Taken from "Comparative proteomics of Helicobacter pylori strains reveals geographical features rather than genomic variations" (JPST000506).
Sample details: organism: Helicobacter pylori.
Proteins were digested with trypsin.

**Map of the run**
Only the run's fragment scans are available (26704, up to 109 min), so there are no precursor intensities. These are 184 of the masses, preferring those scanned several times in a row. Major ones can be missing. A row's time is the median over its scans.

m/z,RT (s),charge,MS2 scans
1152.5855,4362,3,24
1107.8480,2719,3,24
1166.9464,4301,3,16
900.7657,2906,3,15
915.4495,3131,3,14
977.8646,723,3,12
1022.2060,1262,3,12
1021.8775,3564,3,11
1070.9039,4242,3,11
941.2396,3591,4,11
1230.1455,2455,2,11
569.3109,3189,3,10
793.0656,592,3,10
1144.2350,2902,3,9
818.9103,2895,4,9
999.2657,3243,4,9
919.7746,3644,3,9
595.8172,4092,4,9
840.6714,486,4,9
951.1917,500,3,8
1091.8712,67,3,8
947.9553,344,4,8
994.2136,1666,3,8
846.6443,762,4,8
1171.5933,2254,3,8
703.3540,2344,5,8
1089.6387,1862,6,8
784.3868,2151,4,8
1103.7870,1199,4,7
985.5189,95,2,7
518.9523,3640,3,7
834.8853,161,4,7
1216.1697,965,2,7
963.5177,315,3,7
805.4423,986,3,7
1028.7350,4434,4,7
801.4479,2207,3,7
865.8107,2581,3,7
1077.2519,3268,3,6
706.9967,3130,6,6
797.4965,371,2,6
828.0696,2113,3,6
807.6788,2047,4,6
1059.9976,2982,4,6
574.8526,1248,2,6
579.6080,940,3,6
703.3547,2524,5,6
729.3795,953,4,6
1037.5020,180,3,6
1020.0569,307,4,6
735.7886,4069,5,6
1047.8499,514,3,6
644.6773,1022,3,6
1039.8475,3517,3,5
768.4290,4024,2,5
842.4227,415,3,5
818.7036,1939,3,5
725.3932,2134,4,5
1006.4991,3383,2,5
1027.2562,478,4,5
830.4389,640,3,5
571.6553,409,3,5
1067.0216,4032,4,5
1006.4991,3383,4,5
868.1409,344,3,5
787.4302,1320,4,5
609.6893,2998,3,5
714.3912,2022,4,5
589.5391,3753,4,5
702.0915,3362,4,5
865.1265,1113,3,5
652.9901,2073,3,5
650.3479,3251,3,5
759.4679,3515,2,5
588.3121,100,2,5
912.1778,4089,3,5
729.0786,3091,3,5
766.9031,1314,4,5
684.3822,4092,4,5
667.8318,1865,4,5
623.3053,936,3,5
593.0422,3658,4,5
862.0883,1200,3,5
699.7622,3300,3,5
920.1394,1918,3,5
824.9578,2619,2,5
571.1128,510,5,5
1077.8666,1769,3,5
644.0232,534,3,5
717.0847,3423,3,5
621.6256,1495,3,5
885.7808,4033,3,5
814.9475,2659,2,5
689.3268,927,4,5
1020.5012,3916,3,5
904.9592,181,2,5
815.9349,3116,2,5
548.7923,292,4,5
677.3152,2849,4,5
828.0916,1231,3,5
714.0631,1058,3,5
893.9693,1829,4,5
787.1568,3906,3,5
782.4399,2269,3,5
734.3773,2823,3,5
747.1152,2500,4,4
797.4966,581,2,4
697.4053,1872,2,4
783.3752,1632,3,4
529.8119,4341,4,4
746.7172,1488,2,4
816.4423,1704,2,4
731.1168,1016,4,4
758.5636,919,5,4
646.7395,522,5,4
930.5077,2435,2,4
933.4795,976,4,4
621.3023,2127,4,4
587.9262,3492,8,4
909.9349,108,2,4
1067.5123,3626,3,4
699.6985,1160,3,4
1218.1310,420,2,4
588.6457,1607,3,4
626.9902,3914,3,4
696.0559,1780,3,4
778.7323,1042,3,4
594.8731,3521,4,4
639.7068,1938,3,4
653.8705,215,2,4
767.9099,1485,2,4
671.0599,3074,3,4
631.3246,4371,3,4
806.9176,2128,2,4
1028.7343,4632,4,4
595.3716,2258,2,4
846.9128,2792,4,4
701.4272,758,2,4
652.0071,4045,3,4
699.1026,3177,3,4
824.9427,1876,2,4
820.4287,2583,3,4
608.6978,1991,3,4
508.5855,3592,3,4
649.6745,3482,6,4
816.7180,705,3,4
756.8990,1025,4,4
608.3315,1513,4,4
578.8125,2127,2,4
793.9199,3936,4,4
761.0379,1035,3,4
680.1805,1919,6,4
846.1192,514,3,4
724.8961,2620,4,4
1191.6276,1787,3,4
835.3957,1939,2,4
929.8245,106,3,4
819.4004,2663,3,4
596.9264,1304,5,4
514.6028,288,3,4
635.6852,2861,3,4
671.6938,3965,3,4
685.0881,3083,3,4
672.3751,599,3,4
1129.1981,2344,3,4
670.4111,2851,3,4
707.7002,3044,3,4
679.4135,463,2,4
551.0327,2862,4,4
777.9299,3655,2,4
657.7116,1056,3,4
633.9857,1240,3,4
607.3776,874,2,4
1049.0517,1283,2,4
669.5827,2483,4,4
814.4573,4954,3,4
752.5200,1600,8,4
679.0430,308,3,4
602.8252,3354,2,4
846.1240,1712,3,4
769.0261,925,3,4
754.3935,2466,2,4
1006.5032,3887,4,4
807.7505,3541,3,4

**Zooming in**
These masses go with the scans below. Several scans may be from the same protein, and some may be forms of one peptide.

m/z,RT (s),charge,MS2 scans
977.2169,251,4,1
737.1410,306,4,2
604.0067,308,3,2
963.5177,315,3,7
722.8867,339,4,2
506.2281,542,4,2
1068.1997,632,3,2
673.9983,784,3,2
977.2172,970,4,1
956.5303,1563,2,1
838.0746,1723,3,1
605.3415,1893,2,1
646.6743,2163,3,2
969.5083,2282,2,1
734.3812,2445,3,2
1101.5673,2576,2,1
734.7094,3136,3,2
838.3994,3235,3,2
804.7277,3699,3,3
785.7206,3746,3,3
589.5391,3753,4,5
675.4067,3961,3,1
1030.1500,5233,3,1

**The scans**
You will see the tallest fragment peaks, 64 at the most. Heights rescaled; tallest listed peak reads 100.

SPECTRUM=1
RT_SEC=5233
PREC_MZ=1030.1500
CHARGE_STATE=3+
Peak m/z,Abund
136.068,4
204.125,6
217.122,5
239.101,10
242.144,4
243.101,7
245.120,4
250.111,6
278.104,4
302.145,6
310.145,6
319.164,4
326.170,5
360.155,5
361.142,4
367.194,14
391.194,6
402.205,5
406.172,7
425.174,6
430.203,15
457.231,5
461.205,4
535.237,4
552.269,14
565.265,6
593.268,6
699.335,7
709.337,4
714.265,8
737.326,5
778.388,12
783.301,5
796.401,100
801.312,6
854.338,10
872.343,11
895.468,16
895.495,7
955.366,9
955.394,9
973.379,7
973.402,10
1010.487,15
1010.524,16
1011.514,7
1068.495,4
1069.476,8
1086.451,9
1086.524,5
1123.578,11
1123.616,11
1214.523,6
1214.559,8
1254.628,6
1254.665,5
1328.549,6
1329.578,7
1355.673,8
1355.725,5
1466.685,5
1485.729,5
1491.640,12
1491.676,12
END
Annotation: 367.194 y3 +YGK | 552.269 y5 +GQ | 699.335 y6 +F | 796.401 y7 +P | 895.468 y8 +V | 1010.487 y9 +D | 1123.578 y10 +L | 1254.628 y11 +M | 1355.673 y12 +T | 310.145 b3 +THA | 425.174 b4 +D | 714.265 b7 +SSD | 801.312 b8 +S | 872.343 b9 +A | 973.379 b10 +T | 1086.451 b11 +L | 1214.523 b12 +Q | 1328.549 b13 +N | 1491.640 b14 +Y | 1466.685 y13-H2O | 783.301 b8-H2O | 854.338 b9-H2O | 955.366 b10-H2O | 737.326 b14-H2O++ | 360.155 internal MLD | 391.194 internal NYI | 406.172 internal QNY | 430.203 internal PFGQ | 461.205 internal TMLD | 593.268 internal PFGQY
Assignment: THADSSDSATLQNYIETMLDVPFGQYGK (0.99)
Source protein: Lon protease (lon, P55995)

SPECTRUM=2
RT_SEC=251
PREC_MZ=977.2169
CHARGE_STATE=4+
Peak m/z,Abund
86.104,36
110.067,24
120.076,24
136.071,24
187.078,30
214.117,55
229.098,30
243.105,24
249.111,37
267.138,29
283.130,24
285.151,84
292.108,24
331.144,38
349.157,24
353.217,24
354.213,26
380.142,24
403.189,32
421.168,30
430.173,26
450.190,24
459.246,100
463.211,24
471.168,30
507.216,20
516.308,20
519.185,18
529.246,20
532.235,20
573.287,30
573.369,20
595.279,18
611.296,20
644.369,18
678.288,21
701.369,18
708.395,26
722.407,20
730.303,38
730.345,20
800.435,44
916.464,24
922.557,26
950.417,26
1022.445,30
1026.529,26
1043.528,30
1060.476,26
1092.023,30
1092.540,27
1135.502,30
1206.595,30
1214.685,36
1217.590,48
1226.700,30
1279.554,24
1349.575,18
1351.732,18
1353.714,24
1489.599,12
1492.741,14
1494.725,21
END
Annotation: 573.369 y5 | 922.557 y8 +HIV | 1214.685 y10 +YE | 1351.732 y11 +H | 1092.023 y18++ | 214.117 b2 +VN | 285.151 b3 +A | 1135.502 b10-NH3
Assignment: VNALYFC(+57.02)LGNGGTQDLGENLEC(+57.02)EHYEHIVELALK (0.60)
Source protein: Phosphoribosylamine--glycine ligase (purD, Q9ZK07), if the peptide is right

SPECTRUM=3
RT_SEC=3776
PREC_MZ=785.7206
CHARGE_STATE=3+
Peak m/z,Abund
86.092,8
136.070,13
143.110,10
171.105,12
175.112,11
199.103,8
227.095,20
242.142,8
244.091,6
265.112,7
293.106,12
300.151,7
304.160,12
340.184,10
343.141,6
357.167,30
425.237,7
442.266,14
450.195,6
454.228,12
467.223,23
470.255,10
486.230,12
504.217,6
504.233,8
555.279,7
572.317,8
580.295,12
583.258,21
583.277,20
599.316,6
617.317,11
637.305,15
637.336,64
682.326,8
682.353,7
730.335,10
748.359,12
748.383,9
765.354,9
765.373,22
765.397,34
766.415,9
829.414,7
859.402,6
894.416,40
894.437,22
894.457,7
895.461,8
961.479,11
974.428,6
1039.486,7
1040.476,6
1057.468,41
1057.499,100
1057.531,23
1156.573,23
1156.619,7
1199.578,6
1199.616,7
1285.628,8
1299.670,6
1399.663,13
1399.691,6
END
Annotation: 304.160 y2 +ER | 467.223 y3 +Y | 637.336 y5 +GL | 765.397 y6 +Q | 894.437 y7 +E | 1057.499 y8 +Y | 1156.573 y9 +V | 1285.628 y10 +E | 1399.663 y11 +N | 470.255 b5 | 617.317 b6 +F | 1199.578 b11 | 450.195 y3-NH3 | 748.359 y6-NH3 | 1039.486 y8-H2O | 1040.476 y8-NH3 | 599.316 b6-H2O | 442.266 a5 | 583.277 internal PEINE
Assignment: GLADIFPEINEVYEQGLYER (0.99)
Source protein: Probable chromosome-partitioning protein ParB (parB, O25758)

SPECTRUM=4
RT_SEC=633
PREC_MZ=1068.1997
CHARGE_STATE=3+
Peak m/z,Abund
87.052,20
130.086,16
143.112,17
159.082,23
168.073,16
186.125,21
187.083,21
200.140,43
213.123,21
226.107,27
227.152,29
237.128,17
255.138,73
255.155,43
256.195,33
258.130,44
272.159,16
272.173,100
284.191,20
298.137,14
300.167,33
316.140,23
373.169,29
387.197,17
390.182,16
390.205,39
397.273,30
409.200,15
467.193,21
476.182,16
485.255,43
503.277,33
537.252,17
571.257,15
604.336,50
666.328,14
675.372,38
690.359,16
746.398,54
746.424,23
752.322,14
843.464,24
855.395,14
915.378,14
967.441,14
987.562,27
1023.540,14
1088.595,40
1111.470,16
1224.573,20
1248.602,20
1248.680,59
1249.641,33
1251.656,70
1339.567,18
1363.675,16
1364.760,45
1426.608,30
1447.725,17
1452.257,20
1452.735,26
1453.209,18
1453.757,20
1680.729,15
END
Annotation: 390.205 y3 +NEK | 503.277 y4 +I | 604.336 y5 +T | 675.372 y6 +A | 746.398 y7 +A | 987.562 y9 +QI | 1088.595 y10 +T | 1251.656 y11 +Y | 1364.760 y12 +I | 300.167 b2 +WL | 387.197 b3 +S | 130.086 y1-NH3 | 373.169 y3-NH3 | 272.173 a2 | 476.182 internal SDLC(+57.02)
Assignment: WLSDLC(+57.02)KEQGIEHEIIYTQIAATINEK (0.70) or WLSDLC(+57.02)QEQGIEHEIIYTQIAATINEK (0.15)
The fragments do not clearly separate these candidates.
Source protein: a variant or close relative of tRNA 2-thiocytidine(32) synthetase TtcA (RGC53_07425, A0A0B2EHT0), if the peptide is right

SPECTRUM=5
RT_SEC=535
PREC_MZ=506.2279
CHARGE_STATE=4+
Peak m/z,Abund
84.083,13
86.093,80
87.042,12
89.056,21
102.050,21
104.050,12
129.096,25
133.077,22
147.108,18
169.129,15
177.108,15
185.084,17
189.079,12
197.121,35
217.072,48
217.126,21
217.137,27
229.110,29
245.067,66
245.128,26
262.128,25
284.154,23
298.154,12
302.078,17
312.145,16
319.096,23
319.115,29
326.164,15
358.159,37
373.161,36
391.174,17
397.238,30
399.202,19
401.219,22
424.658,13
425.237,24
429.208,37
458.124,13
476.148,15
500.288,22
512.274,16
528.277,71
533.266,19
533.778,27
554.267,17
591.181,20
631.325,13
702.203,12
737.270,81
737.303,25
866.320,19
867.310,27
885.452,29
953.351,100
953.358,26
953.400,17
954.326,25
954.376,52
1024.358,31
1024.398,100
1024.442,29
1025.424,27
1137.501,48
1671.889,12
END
Annotation: none
Assignment: unknown

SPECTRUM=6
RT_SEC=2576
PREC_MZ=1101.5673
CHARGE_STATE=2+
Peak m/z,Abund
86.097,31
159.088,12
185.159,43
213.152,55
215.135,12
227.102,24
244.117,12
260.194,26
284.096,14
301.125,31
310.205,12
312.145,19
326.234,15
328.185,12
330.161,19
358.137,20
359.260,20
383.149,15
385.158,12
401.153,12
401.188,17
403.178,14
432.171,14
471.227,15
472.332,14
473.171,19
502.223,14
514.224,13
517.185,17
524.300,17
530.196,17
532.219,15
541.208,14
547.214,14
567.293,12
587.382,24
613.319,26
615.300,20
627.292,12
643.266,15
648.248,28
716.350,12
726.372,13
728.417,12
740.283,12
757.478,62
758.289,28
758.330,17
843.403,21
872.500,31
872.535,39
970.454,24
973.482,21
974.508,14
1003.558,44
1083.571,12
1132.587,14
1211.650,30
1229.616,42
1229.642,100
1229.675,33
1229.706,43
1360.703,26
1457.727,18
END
Annotation: 260.194 y2 +IK | 359.260 y3 +V | 587.382 y5 +DL | 757.478 y7 +GL | 872.500 y8 +N(+0.98) | 1003.558 y9 +M | 1132.587 y10 +E | 1229.642 y11 +P | 1360.703 y12 +M | 973.482 b8 | 1211.650 y11-H2O | 1457.727 y13-NH3 | 524.300 b5-H2O | 328.185 internal DLV | 432.171 internal WNM | 473.171 internal PEMN(+0.98) | 86.097 immonium L/I
Assignment: VLITDWNMPEMN(+0.98)GLDLVIK (0.99)
Source protein: Response regulator (F7218_01385, A0A0J8HCK5)

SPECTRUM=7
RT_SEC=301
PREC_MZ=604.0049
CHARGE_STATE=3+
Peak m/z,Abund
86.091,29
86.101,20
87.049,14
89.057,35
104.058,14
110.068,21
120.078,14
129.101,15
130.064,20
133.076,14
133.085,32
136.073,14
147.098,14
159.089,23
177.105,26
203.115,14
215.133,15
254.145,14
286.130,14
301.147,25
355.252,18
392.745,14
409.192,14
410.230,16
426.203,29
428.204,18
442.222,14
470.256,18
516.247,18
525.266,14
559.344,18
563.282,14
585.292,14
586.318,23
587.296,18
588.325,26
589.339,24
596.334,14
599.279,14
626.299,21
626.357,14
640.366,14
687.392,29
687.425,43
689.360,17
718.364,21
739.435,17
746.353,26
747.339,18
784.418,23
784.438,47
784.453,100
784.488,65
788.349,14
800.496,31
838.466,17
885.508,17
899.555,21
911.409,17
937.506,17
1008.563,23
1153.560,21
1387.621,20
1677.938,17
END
Annotation: 588.325 y6 | 687.392 y7 +V | 784.453 y8 +P | 885.508 y9 +T | 739.435 b8 | 129.101 y1-H2O | 1008.563 b10-H2O | 159.089 immonium W
Assignment: IGIVN(+0.98)GLAWTPVGGDVLK (0.75)
Source protein: Lon protease (lon, P55995), if the peptide is right

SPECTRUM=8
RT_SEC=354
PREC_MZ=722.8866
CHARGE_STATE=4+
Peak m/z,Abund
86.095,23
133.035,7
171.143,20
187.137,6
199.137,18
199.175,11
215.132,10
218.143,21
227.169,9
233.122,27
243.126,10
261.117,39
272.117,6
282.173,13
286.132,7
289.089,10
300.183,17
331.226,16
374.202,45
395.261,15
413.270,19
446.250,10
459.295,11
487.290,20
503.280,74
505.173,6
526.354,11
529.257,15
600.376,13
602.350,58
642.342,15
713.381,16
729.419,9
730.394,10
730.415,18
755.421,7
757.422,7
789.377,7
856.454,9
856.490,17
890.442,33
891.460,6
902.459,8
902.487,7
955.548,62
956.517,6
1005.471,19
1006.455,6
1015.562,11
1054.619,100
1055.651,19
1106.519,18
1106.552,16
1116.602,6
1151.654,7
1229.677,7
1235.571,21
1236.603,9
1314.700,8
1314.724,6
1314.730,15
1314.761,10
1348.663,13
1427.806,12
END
Annotation: 503.280 y5 | 602.350 y6 +V | 730.415 y7 +Q | 890.442 y8 +C(+57.02) | 1005.471 y9 +D | 1106.519 y10 +T | 1235.571 y11 +E | 1348.663 y12 +L | 413.270 b4 | 526.354 b5 +I | 955.548 b9 | 1054.619 b10 +V | 1151.654 b11 +P | 1314.730 b12 +Y | 1427.806 b13 +L | 713.381 y7-NH3 | 395.261 b4-H2O | 487.290 internal PYLI | 505.173 internal TDC(+57.02)Q | 600.376 internal PYLIL | 729.419 internal PYLILE | 86.095 immonium L/I
Assignment: VVTLIGKDEVPYLILETDC(+57.02)QVGDIAK (0.99)
Source protein: a variant or close relative of Uncharacterized protein (BB451_03695, A0A0B2EXK0)

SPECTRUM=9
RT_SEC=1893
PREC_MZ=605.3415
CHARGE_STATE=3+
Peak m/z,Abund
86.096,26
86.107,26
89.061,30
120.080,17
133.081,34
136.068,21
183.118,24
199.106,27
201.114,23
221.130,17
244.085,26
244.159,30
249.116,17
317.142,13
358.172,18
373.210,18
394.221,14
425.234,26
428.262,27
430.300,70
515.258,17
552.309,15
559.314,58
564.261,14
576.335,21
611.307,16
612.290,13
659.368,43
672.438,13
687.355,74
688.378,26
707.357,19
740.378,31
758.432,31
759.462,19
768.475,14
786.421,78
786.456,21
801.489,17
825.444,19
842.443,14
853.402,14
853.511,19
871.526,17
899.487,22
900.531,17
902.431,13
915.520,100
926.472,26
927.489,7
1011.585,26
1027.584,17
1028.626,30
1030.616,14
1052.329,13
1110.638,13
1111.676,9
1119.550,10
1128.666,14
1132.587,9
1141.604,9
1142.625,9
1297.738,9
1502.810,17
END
Annotation: 430.300 y4 | 672.438 y6 +LE | 915.520 y8 +NE | 428.262 b4 | 687.355 b6 +MQ | 786.421 b7 +V | 1011.585 y9-NH3 | 1110.638 y10-NH3 | 825.444 b15-H2O++ | 659.368 a6 | 758.432 a7 | 86.096 immonium L/I
Assignment: RIGTMQVLNELEGLLK (0.90)
Source protein: Replication restart protein PriA (priA, A0A4Y4XJY7)

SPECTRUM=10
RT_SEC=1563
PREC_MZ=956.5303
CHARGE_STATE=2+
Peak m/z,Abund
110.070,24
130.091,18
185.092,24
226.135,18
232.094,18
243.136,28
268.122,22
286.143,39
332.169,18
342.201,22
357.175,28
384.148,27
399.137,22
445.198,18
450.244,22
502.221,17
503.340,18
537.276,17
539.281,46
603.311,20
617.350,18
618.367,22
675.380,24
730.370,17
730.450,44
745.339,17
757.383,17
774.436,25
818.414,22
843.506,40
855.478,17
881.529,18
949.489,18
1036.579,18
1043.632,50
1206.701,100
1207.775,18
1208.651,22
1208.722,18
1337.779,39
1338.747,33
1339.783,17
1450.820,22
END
Annotation: 617.350 y5 | 730.450 y6 +L | 1043.632 y9 +SLL | 1206.701 y10 +Y | 1450.820 y12 +LM | 855.478 y15++ +TAS | 185.092 b2-H2O | 286.143 b3-H2O | 357.175 b4-H2O | 342.201 internal LLD
Assignment: TTTASLMYSLLLDLNKK (0.90)
Source protein: UDP-N-acetylmuramoyl-L-alanyl-D-glutamate--2,6-diaminopimelate ligase (murE, O26027)

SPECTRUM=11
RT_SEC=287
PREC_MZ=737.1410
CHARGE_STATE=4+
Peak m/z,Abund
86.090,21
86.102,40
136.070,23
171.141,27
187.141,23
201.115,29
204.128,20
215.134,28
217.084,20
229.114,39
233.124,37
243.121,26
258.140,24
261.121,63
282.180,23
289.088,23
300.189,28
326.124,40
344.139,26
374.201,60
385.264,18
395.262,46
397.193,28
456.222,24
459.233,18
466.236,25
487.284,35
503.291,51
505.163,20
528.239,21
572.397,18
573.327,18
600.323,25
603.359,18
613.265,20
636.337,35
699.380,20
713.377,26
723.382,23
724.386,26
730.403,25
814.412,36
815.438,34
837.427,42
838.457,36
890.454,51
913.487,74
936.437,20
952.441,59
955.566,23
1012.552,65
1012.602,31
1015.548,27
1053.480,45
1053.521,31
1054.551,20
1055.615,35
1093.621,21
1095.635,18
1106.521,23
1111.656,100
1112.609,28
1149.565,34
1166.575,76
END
Annotation: 503.291 y5 | 730.403 y7 +QV | 890.454 y8 +C(+57.02) | 1106.521 y10 +TD | 300.189 b3 +VVT | 1012.552 b9 | 1111.656 b10 +V | 713.377 y7-NH3 | 282.180 b3-H2O | 395.262 b4-H2O | 1093.621 b10-H2O
Assignment: VVTLIGK(+57.02)DEVPYLILETDC(+57.02)QVGDIAK (0.10) or VVTLIGKDE(+57.02)VPYLILETDC(+57.02)QVGDIAK (0.10) or VVTLIGKD(+57.02)EVPYLILETDC(+57.02)QVGDIAK (0.10) or VVTLIGKDEVPYLILE(+57.02)TDC(+57.02)QVGDIAK (0.05)
Localization is not certain.
Source protein: a variant or close relative of Uncharacterized protein (BB451_03695, A0A0B2EXK0), if the peptide is right

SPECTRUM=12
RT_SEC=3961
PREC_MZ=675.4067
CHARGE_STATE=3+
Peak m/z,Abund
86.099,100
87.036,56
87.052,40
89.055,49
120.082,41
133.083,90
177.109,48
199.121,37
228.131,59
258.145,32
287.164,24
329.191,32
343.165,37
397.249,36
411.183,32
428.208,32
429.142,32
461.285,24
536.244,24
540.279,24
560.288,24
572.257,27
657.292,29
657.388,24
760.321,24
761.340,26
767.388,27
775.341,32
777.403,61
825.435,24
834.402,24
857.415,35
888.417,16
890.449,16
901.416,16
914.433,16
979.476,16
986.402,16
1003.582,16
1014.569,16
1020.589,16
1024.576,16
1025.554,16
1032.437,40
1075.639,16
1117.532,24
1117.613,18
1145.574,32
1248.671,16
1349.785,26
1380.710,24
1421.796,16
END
Annotation: 777.403 y7 | 1003.582 y9 +LL | 228.131 b2 +IN
Assignment: INALLSLKPALLDSLDSLK (0.35)
Source protein: Pyridoxal phosphate homeostasis protein (HP0395, Q9ZIQ8), if the peptide is right

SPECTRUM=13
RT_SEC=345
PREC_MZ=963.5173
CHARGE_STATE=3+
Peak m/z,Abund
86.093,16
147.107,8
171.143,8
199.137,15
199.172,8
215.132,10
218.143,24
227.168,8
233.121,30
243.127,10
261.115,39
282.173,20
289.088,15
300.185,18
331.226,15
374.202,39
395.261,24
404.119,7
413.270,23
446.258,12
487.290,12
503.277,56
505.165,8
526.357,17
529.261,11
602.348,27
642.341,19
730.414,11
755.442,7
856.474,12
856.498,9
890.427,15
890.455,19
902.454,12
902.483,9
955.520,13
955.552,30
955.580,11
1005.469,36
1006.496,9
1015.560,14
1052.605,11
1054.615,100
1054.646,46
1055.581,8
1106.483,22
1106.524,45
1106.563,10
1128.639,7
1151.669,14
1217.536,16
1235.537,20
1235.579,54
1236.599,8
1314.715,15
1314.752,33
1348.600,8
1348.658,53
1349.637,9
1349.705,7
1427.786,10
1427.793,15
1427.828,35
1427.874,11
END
Same neutral mass as scan 8, in a different charge state and at about the same time. Recurring here: that scan's b13, y5, y6, y7, y8, y9, y10 and y12.
Annotation: 446.258 y4 | 503.277 y5 +G | 602.348 y6 +V | 730.414 y7 +Q | 890.427 y8 +C(+57.02) | 1005.469 y9 +D | 1106.524 y10 +T | 1235.537 y11 +E | 1348.658 y12 +L | 413.270 b4 | 526.357 b5 +I | 955.552 b9 | 1054.615 b10 +V | 1151.669 b11 +P | 1314.715 b12 +Y | 1427.828 b13 +L | 1217.536 y11-H2O | 395.261 b4-H2O | 487.290 internal PYLI | 86.093 immonium L/I
Assignment: VVTLIGKDEVPYLILETDC(+57.02)QVGDIAK (0.99)
Source protein: a variant or close relative of Uncharacterized protein (BB451_03695, A0A0B2EXK0)

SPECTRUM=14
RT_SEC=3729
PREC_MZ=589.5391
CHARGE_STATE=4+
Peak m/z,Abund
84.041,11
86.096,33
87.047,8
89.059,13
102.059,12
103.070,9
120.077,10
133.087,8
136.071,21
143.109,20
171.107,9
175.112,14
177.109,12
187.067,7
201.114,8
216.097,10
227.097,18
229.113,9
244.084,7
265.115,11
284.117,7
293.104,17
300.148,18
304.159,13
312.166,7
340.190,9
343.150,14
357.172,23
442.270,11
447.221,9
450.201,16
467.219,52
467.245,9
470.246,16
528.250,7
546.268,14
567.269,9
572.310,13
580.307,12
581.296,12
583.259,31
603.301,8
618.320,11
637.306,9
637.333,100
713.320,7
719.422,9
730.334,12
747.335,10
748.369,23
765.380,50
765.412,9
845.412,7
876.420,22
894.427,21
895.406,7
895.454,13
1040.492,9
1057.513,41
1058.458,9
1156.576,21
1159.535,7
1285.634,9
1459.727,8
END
Same neutral mass as scan 3, at another charge. Shared peaks include scan 3's y2, y3, y5, y6, y7, y8 and y9.
Annotation: 304.159 y2 +ER | 467.219 y3 +Y | 580.307 y4 +L | 637.333 y5 +G | 765.380 y6 +Q | 894.427 y7 +E | 1057.513 y8 +Y | 1156.576 y9 +V | 357.172 b4 | 450.201 y3-NH3 | 748.369 y6-NH3 | 876.420 y7-H2O | 447.221 internal ADIF | 86.096 immonium L/I
Assignment: GLADIFPEINEVYEQGLYER (0.90)
Source protein: Probable chromosome-partitioning protein ParB (parB, O25758)

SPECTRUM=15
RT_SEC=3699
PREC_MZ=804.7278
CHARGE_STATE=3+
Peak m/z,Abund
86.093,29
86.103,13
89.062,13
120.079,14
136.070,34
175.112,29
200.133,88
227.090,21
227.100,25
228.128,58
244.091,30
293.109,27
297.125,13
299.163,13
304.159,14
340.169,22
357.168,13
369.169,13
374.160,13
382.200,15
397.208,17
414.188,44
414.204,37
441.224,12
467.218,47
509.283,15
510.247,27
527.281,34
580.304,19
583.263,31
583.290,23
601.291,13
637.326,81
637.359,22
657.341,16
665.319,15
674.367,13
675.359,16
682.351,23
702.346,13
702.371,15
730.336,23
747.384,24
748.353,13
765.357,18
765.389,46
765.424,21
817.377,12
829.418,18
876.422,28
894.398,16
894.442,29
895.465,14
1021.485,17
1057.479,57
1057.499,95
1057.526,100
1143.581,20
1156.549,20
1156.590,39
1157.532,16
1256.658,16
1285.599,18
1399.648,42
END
Relative to scan 3, the neutral mass is about 57.02 Da heavier. Recurring here: scan 3's y2, y3, y5, y6, y7, y8, y9 and y11. Moved by the same mass: scan 3's b5 to 527.281.
Annotation: 304.159 y2 +ER | 467.218 y3 +Y | 580.304 y4 +L | 637.326 y5 +G | 765.389 y6 +Q | 894.442 y7 +E | 1057.499 y8 +Y | 1156.549 y9 +V | 1285.599 y10 +E | 1399.648 y11 +N | 414.204 b4 | 527.281 b5 +I | 747.384 y6-H2O | 748.353 y6-NH3 | 876.422 y7-H2O | 120.079 immonium F
Assignment: (+57.02)-GLADIFPEINEVYEQGLYER (0.75)
Source protein: Probable chromosome-partitioning protein ParB (parB, O25758), if the peptide is right

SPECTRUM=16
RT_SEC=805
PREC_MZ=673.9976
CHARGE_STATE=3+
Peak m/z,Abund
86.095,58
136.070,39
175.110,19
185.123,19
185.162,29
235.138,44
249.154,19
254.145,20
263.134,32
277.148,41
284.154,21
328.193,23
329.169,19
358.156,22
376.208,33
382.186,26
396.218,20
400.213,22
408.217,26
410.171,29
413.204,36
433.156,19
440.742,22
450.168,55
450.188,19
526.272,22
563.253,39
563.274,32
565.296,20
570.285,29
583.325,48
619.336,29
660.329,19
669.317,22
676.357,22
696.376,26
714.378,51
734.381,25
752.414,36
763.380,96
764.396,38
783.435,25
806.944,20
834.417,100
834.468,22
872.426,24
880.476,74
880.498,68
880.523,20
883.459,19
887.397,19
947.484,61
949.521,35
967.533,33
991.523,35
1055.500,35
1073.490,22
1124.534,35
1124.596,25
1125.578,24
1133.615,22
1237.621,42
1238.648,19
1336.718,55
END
Annotation: 450.168 y3 +C(+57.02)DR | 563.253 y4 +L | 676.357 y5 +I | 763.380 y6 +S | 382.186 y6++ | 834.417 y7 +A | 947.484 y8 +I | 1133.615 y10 +SV | 669.317 b8 | 887.397 b10 +M(+15.99)A | 1073.490 b12 +SV | 433.156 y3-NH3 | 410.171 b5-H2O | 1055.500 b12-H2O | 86.095 immonium L/I
Assignment: DGPSAGIAM(+15.99)ASVIASILC(+57.02)DR (0.90)
Source protein: a variant or close relative of Lon protease (lon, P55995)

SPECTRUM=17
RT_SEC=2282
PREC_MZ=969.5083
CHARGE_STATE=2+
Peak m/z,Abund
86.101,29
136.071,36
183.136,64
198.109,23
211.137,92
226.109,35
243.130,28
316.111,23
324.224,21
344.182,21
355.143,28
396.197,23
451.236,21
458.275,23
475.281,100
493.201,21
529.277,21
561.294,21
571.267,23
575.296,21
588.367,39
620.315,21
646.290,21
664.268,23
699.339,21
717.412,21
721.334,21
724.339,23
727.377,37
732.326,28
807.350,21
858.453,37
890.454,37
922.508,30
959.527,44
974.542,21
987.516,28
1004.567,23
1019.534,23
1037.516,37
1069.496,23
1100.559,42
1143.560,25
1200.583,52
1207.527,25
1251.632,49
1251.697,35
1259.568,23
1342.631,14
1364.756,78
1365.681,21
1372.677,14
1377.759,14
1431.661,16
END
Annotation: 475.281 y4 | 588.367 y5 +I | 717.412 y6 +E | 959.527 y8 +EL | 1251.632 y10 +YE | 136.071 immonium Y
Assignment: EAYPILYEELEILQSK (0.90)
Source protein: a variant or close relative of Lytic transglycosylase domain-containing protein (HG562_03680, A0AAE7P6R8)

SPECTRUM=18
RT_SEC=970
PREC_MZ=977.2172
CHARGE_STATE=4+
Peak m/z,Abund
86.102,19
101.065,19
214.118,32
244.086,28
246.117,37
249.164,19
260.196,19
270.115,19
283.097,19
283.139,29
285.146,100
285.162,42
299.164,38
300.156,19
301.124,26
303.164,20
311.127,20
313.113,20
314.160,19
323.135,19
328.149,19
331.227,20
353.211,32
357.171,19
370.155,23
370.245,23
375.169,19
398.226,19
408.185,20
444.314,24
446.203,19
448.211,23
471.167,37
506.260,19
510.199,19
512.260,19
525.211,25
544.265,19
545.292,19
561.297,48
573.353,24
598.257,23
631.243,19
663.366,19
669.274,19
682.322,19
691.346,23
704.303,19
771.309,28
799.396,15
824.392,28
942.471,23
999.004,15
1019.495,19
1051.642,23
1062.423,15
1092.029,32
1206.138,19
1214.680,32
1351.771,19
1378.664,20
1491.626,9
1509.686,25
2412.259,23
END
Annotation: 260.196 y2 +LK | 444.314 y4 +LA | 573.353 y5 +E | 1214.680 y10 | 999.004 y16++ | 1092.029 y18++ +GE | 214.118 b2 +VN | 561.297 b5 +ALY | 691.346 b6-NH3
Assignment: VNALYFC(+57.02)LGNGGTQDLGENLEC(+57.02)EHYEHIVELALK (0.60)
Source protein: Phosphoribosylamine--glycine ligase (purD, Q9ZK07), if the peptide is right

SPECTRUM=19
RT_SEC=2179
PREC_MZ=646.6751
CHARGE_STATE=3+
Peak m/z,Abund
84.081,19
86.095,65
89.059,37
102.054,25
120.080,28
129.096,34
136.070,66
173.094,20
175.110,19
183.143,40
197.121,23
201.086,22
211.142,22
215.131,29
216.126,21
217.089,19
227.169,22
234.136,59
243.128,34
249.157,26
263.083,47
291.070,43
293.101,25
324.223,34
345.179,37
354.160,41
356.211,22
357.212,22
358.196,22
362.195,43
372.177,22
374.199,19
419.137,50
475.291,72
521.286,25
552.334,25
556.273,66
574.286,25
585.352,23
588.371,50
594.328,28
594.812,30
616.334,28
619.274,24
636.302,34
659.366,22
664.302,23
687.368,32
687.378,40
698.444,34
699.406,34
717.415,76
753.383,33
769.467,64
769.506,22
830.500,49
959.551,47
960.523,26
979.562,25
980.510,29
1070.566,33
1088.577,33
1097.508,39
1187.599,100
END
Same neutral mass as scan 17, at another charge, but 2 min earlier. Recurring here: scan 17's y4, y5 and y6.
Annotation: 475.291 y4 | 588.371 y5 +I | 717.415 y6 +E | 830.500 y7 +L | 959.551 y8 +E | 1088.577 y9 +E | 201.086 b2 +EA | 574.286 b5 +YPI | 687.368 b6 +L | 345.179 y3-NH3 | 699.406 y6-H2O | 1070.566 y9-H2O | 556.273 b5-H2O | 102.054 a1 | 173.094 a2 | 372.177 internal EEL | 616.334 internal PILYE | 84.081 immonium K-NH3 | 86.095 immonium L/I
Assignment: EAYPILYEELEILQSK (0.99)
Source protein: a variant or close relative of Lytic transglycosylase domain-containing protein (HG562_03680, A0AAE7P6R8)

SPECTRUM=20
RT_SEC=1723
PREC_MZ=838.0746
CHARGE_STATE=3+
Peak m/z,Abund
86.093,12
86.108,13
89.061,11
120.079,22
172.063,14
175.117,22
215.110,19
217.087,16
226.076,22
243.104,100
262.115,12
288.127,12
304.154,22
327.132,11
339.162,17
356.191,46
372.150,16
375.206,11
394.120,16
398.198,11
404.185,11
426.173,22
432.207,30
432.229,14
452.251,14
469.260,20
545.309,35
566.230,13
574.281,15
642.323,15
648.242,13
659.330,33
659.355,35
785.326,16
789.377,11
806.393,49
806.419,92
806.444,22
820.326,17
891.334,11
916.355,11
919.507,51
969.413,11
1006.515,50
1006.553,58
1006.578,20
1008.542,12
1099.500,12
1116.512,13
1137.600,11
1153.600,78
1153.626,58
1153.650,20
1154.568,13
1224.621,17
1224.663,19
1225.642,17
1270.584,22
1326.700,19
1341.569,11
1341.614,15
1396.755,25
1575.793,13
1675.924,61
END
Annotation: 175.117 y1 +R | 432.229 y3 +QE | 545.309 y4 +I | 659.355 y5 +N | 806.419 y6 +F | 919.507 y7 +L | 1006.515 y8 +S | 1153.600 y9 +F | 1224.621 y10 +A | 243.104 b3 +NGA | 356.191 b4 +L | 1116.512 b11 | 642.323 y5-NH3 | 789.377 y6-NH3 | 339.162 b4-NH3 | 452.251 b5-NH3 | 1270.584 b13-H2O | 1341.614 b14-H2O | 215.110 a3 | 372.150 internal NGEA | 375.206 internal LFN | 120.079 immonium F
Assignment: NGALISMENGEATAFSLFNIQER (0.99)
Source protein: Large ribosomal subunit assembly factor BipA (bipA, O25225)

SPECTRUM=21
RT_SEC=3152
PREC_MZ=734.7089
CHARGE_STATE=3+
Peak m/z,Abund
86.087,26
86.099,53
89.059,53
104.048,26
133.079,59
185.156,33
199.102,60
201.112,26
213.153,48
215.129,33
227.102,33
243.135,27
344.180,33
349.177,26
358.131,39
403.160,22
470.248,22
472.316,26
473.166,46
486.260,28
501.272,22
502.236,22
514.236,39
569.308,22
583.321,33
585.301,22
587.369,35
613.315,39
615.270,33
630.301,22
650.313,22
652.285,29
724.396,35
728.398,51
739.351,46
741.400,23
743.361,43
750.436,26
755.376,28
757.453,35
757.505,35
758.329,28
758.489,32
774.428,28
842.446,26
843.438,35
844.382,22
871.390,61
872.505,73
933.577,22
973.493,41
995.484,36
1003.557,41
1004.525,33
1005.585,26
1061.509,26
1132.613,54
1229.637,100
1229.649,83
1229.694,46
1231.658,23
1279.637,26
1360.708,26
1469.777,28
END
The same neutral mass as scan 6, in a different charge state, but 10 min later. Shared peaks include scan 6's b8, y5, y8, y9, y11 and y12.
Annotation: 587.369 y5 | 872.505 y8 +N(+0.98)GL | 1003.557 y9 +M | 1132.613 y10 +E | 1229.649 y11 +P | 1360.708 y12 +M | 995.484 y17++ | 728.398 b6 | 842.446 b7 +N | 973.493 b8 +M | 403.160 internal TDW
Assignment: VLITDWNMPEMN(+0.98)GLDLVIK (0.80)
Source protein: Response regulator (F7218_01385, A0A0J8HCK5), if the peptide is right

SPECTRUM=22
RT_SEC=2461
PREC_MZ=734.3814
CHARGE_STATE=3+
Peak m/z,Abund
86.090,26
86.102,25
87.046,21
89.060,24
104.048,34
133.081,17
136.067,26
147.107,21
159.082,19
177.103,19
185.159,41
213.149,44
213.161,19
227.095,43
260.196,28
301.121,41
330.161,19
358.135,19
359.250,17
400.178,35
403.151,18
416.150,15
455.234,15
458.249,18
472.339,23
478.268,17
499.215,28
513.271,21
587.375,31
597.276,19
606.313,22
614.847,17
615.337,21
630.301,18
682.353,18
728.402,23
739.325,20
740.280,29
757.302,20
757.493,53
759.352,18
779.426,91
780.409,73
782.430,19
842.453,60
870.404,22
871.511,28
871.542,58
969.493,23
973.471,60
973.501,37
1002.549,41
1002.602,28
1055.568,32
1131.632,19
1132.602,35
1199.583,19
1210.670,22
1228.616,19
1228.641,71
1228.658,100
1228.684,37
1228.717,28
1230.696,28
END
Against scan 6, this peptide measures about 1.00 Da lighter. The peaks in common include scan 6's b8, y2, y5 and y7. Shifted by that mass: that scan's y8 to 871.511, y9 to 1002.549, y11 to 1228.658.
Annotation: 260.196 y2 +IK | 587.375 y5 +DLV | 757.493 y7 +GL | 871.511 y8 +N | 1002.549 y9 +M | 1228.658 y11 +PE | 213.161 b2 +VL | 728.402 b6 | 842.453 b7 +N | 973.471 b8 +M | 1199.583 b10 +PE | 1210.670 y11-H2O | 606.313 y11-NH3++
Assignment: VLITDWNMPEMNGLDLVIK (0.99)
Source protein: Response regulator (F7218_01385, A0A0J8HCK5)

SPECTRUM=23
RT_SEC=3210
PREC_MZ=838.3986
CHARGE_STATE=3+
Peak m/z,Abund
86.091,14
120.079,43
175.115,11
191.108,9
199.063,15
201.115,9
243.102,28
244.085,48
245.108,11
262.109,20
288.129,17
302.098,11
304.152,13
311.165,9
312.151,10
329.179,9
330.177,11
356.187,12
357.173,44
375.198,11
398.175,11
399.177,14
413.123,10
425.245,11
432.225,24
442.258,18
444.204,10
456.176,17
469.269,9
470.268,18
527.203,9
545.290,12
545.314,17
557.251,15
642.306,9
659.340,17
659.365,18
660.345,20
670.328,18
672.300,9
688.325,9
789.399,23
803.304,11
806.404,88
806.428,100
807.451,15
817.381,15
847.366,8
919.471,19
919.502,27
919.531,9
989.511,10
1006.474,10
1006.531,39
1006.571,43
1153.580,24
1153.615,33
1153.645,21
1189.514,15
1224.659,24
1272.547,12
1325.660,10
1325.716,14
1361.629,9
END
Relative to scan 20, the neutral mass is about 0.97 Da heavier. Shared peaks include scan 20's y3, y4, y5, y6, y7, y8 and y9.
Annotation: 432.225 y3 +QER | 545.314 y4 +I | 659.340 y5 +N | 330.177 y5++ | 806.404 y6 +F | 919.502 y7 +L | 1006.531 y8 +S | 1153.615 y9 +F | 1224.659 y10 +A | 1325.660 y11 +T | 357.173 b4 | 470.268 b5 +I | 688.325 b7 +SM | 817.381 b8 +E | 789.399 y6-NH3 | 989.511 y8-NH3 | 670.328 b7-H2O | 1272.547 b13-NH3 | 120.079 immonium F
Assignment: N(+0.98)GALISMENGEATAFSLFNIQER (0.95)
Source protein: Large ribosomal subunit assembly factor BipA (bipA, O25225)

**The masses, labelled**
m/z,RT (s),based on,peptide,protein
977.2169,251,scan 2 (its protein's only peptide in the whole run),VNALYFC(+57.02)LGNGGTQDLGENLEC(+57.02)EHYEHIVELALK (uncertain),"purD, if the peptide is right (rests on one peptide)"
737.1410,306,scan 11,VVTLIGK(+57.02)DEVPYLILETDC(+57.02)QVGDIAK (only a guess),"a variant or close relative of Uncharacterized protein (A0A0B2EXK0), if the peptide is right"
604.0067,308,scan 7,IGIVN(+0.98)GLAWTPVGGDVLK (uncertain),"lon, if the peptide is right"
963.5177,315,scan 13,VVTLIGKDEVPYLILETDC(+57.02)QVGDIAK,a variant or close relative of Uncharacterized protein (A0A0B2EXK0)
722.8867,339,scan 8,VVTLIGKDEVPYLILETDC(+57.02)QVGDIAK,a variant or close relative of Uncharacterized protein (A0A0B2EXK0)
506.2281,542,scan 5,no label,-
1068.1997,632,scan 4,WLSDLC(+57.02)KEQGIEHEIIYTQIAATINEK (uncertain),"a variant or close relative of tRNA 2-thiocytidine(32) synthetase TtcA (A0A0B2EHT0), if the peptide is right"
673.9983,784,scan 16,DGPSAGIAM(+15.99)ASVIASILC(+57.02)DR,a variant or close relative of lon
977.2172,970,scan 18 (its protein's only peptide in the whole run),VNALYFC(+57.02)LGNGGTQDLGENLEC(+57.02)EHYEHIVELALK (uncertain),"purD, if the peptide is right (rests on one peptide)"
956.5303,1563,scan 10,TTTASLMYSLLLDLNKK,murE
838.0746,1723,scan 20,NGALISMENGEATAFSLFNIQER,bipA
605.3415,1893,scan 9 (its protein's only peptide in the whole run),RIGTMQVLNELEGLLK,priA (rests on one peptide)
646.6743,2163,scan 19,EAYPILYEELEILQSK,a variant or close relative of Lytic transglycosylase domain-containing protein (A0AAE7P6R8)
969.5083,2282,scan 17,EAYPILYEELEILQSK,a variant or close relative of Lytic transglycosylase domain-containing protein (A0AAE7P6R8)
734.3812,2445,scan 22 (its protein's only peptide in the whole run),VLITDWNMPEMNGLDLVIK,Response regulator (A0A0J8HCK5) (rests on one peptide)
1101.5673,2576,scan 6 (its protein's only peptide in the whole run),VLITDWNMPEMN(+0.98)GLDLVIK,Response regulator (A0A0J8HCK5) (rests on one peptide)
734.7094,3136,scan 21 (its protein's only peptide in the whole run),VLITDWNMPEMN(+0.98)GLDLVIK (uncertain),"Response regulator (A0A0J8HCK5), if the peptide is right (rests on one peptide)"
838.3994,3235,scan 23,N(+0.98)GALISMENGEATAFSLFNIQER,bipA
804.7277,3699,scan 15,(+57.02)-GLADIFPEINEVYEQGLYER (uncertain),"parB, if the peptide is right"
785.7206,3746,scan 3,GLADIFPEINEVYEQGLYER,parB
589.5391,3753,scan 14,GLADIFPEINEVYEQGLYER,parB
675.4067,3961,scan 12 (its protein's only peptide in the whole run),INALLSLKPALLDSLDSLK (only a guess),"Pyridoxal phosphate homeostasis protein (Q9ZIQ8), if the peptide is right (rests on one peptide)"
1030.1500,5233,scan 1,THADSSDSATLQNYIETMLDVPFGQYGK,lon

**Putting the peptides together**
- Scans 1 and 16: 2 peptides of Lon protease (lon, P55995) or of its close relatives. Scan 7 may belong here too.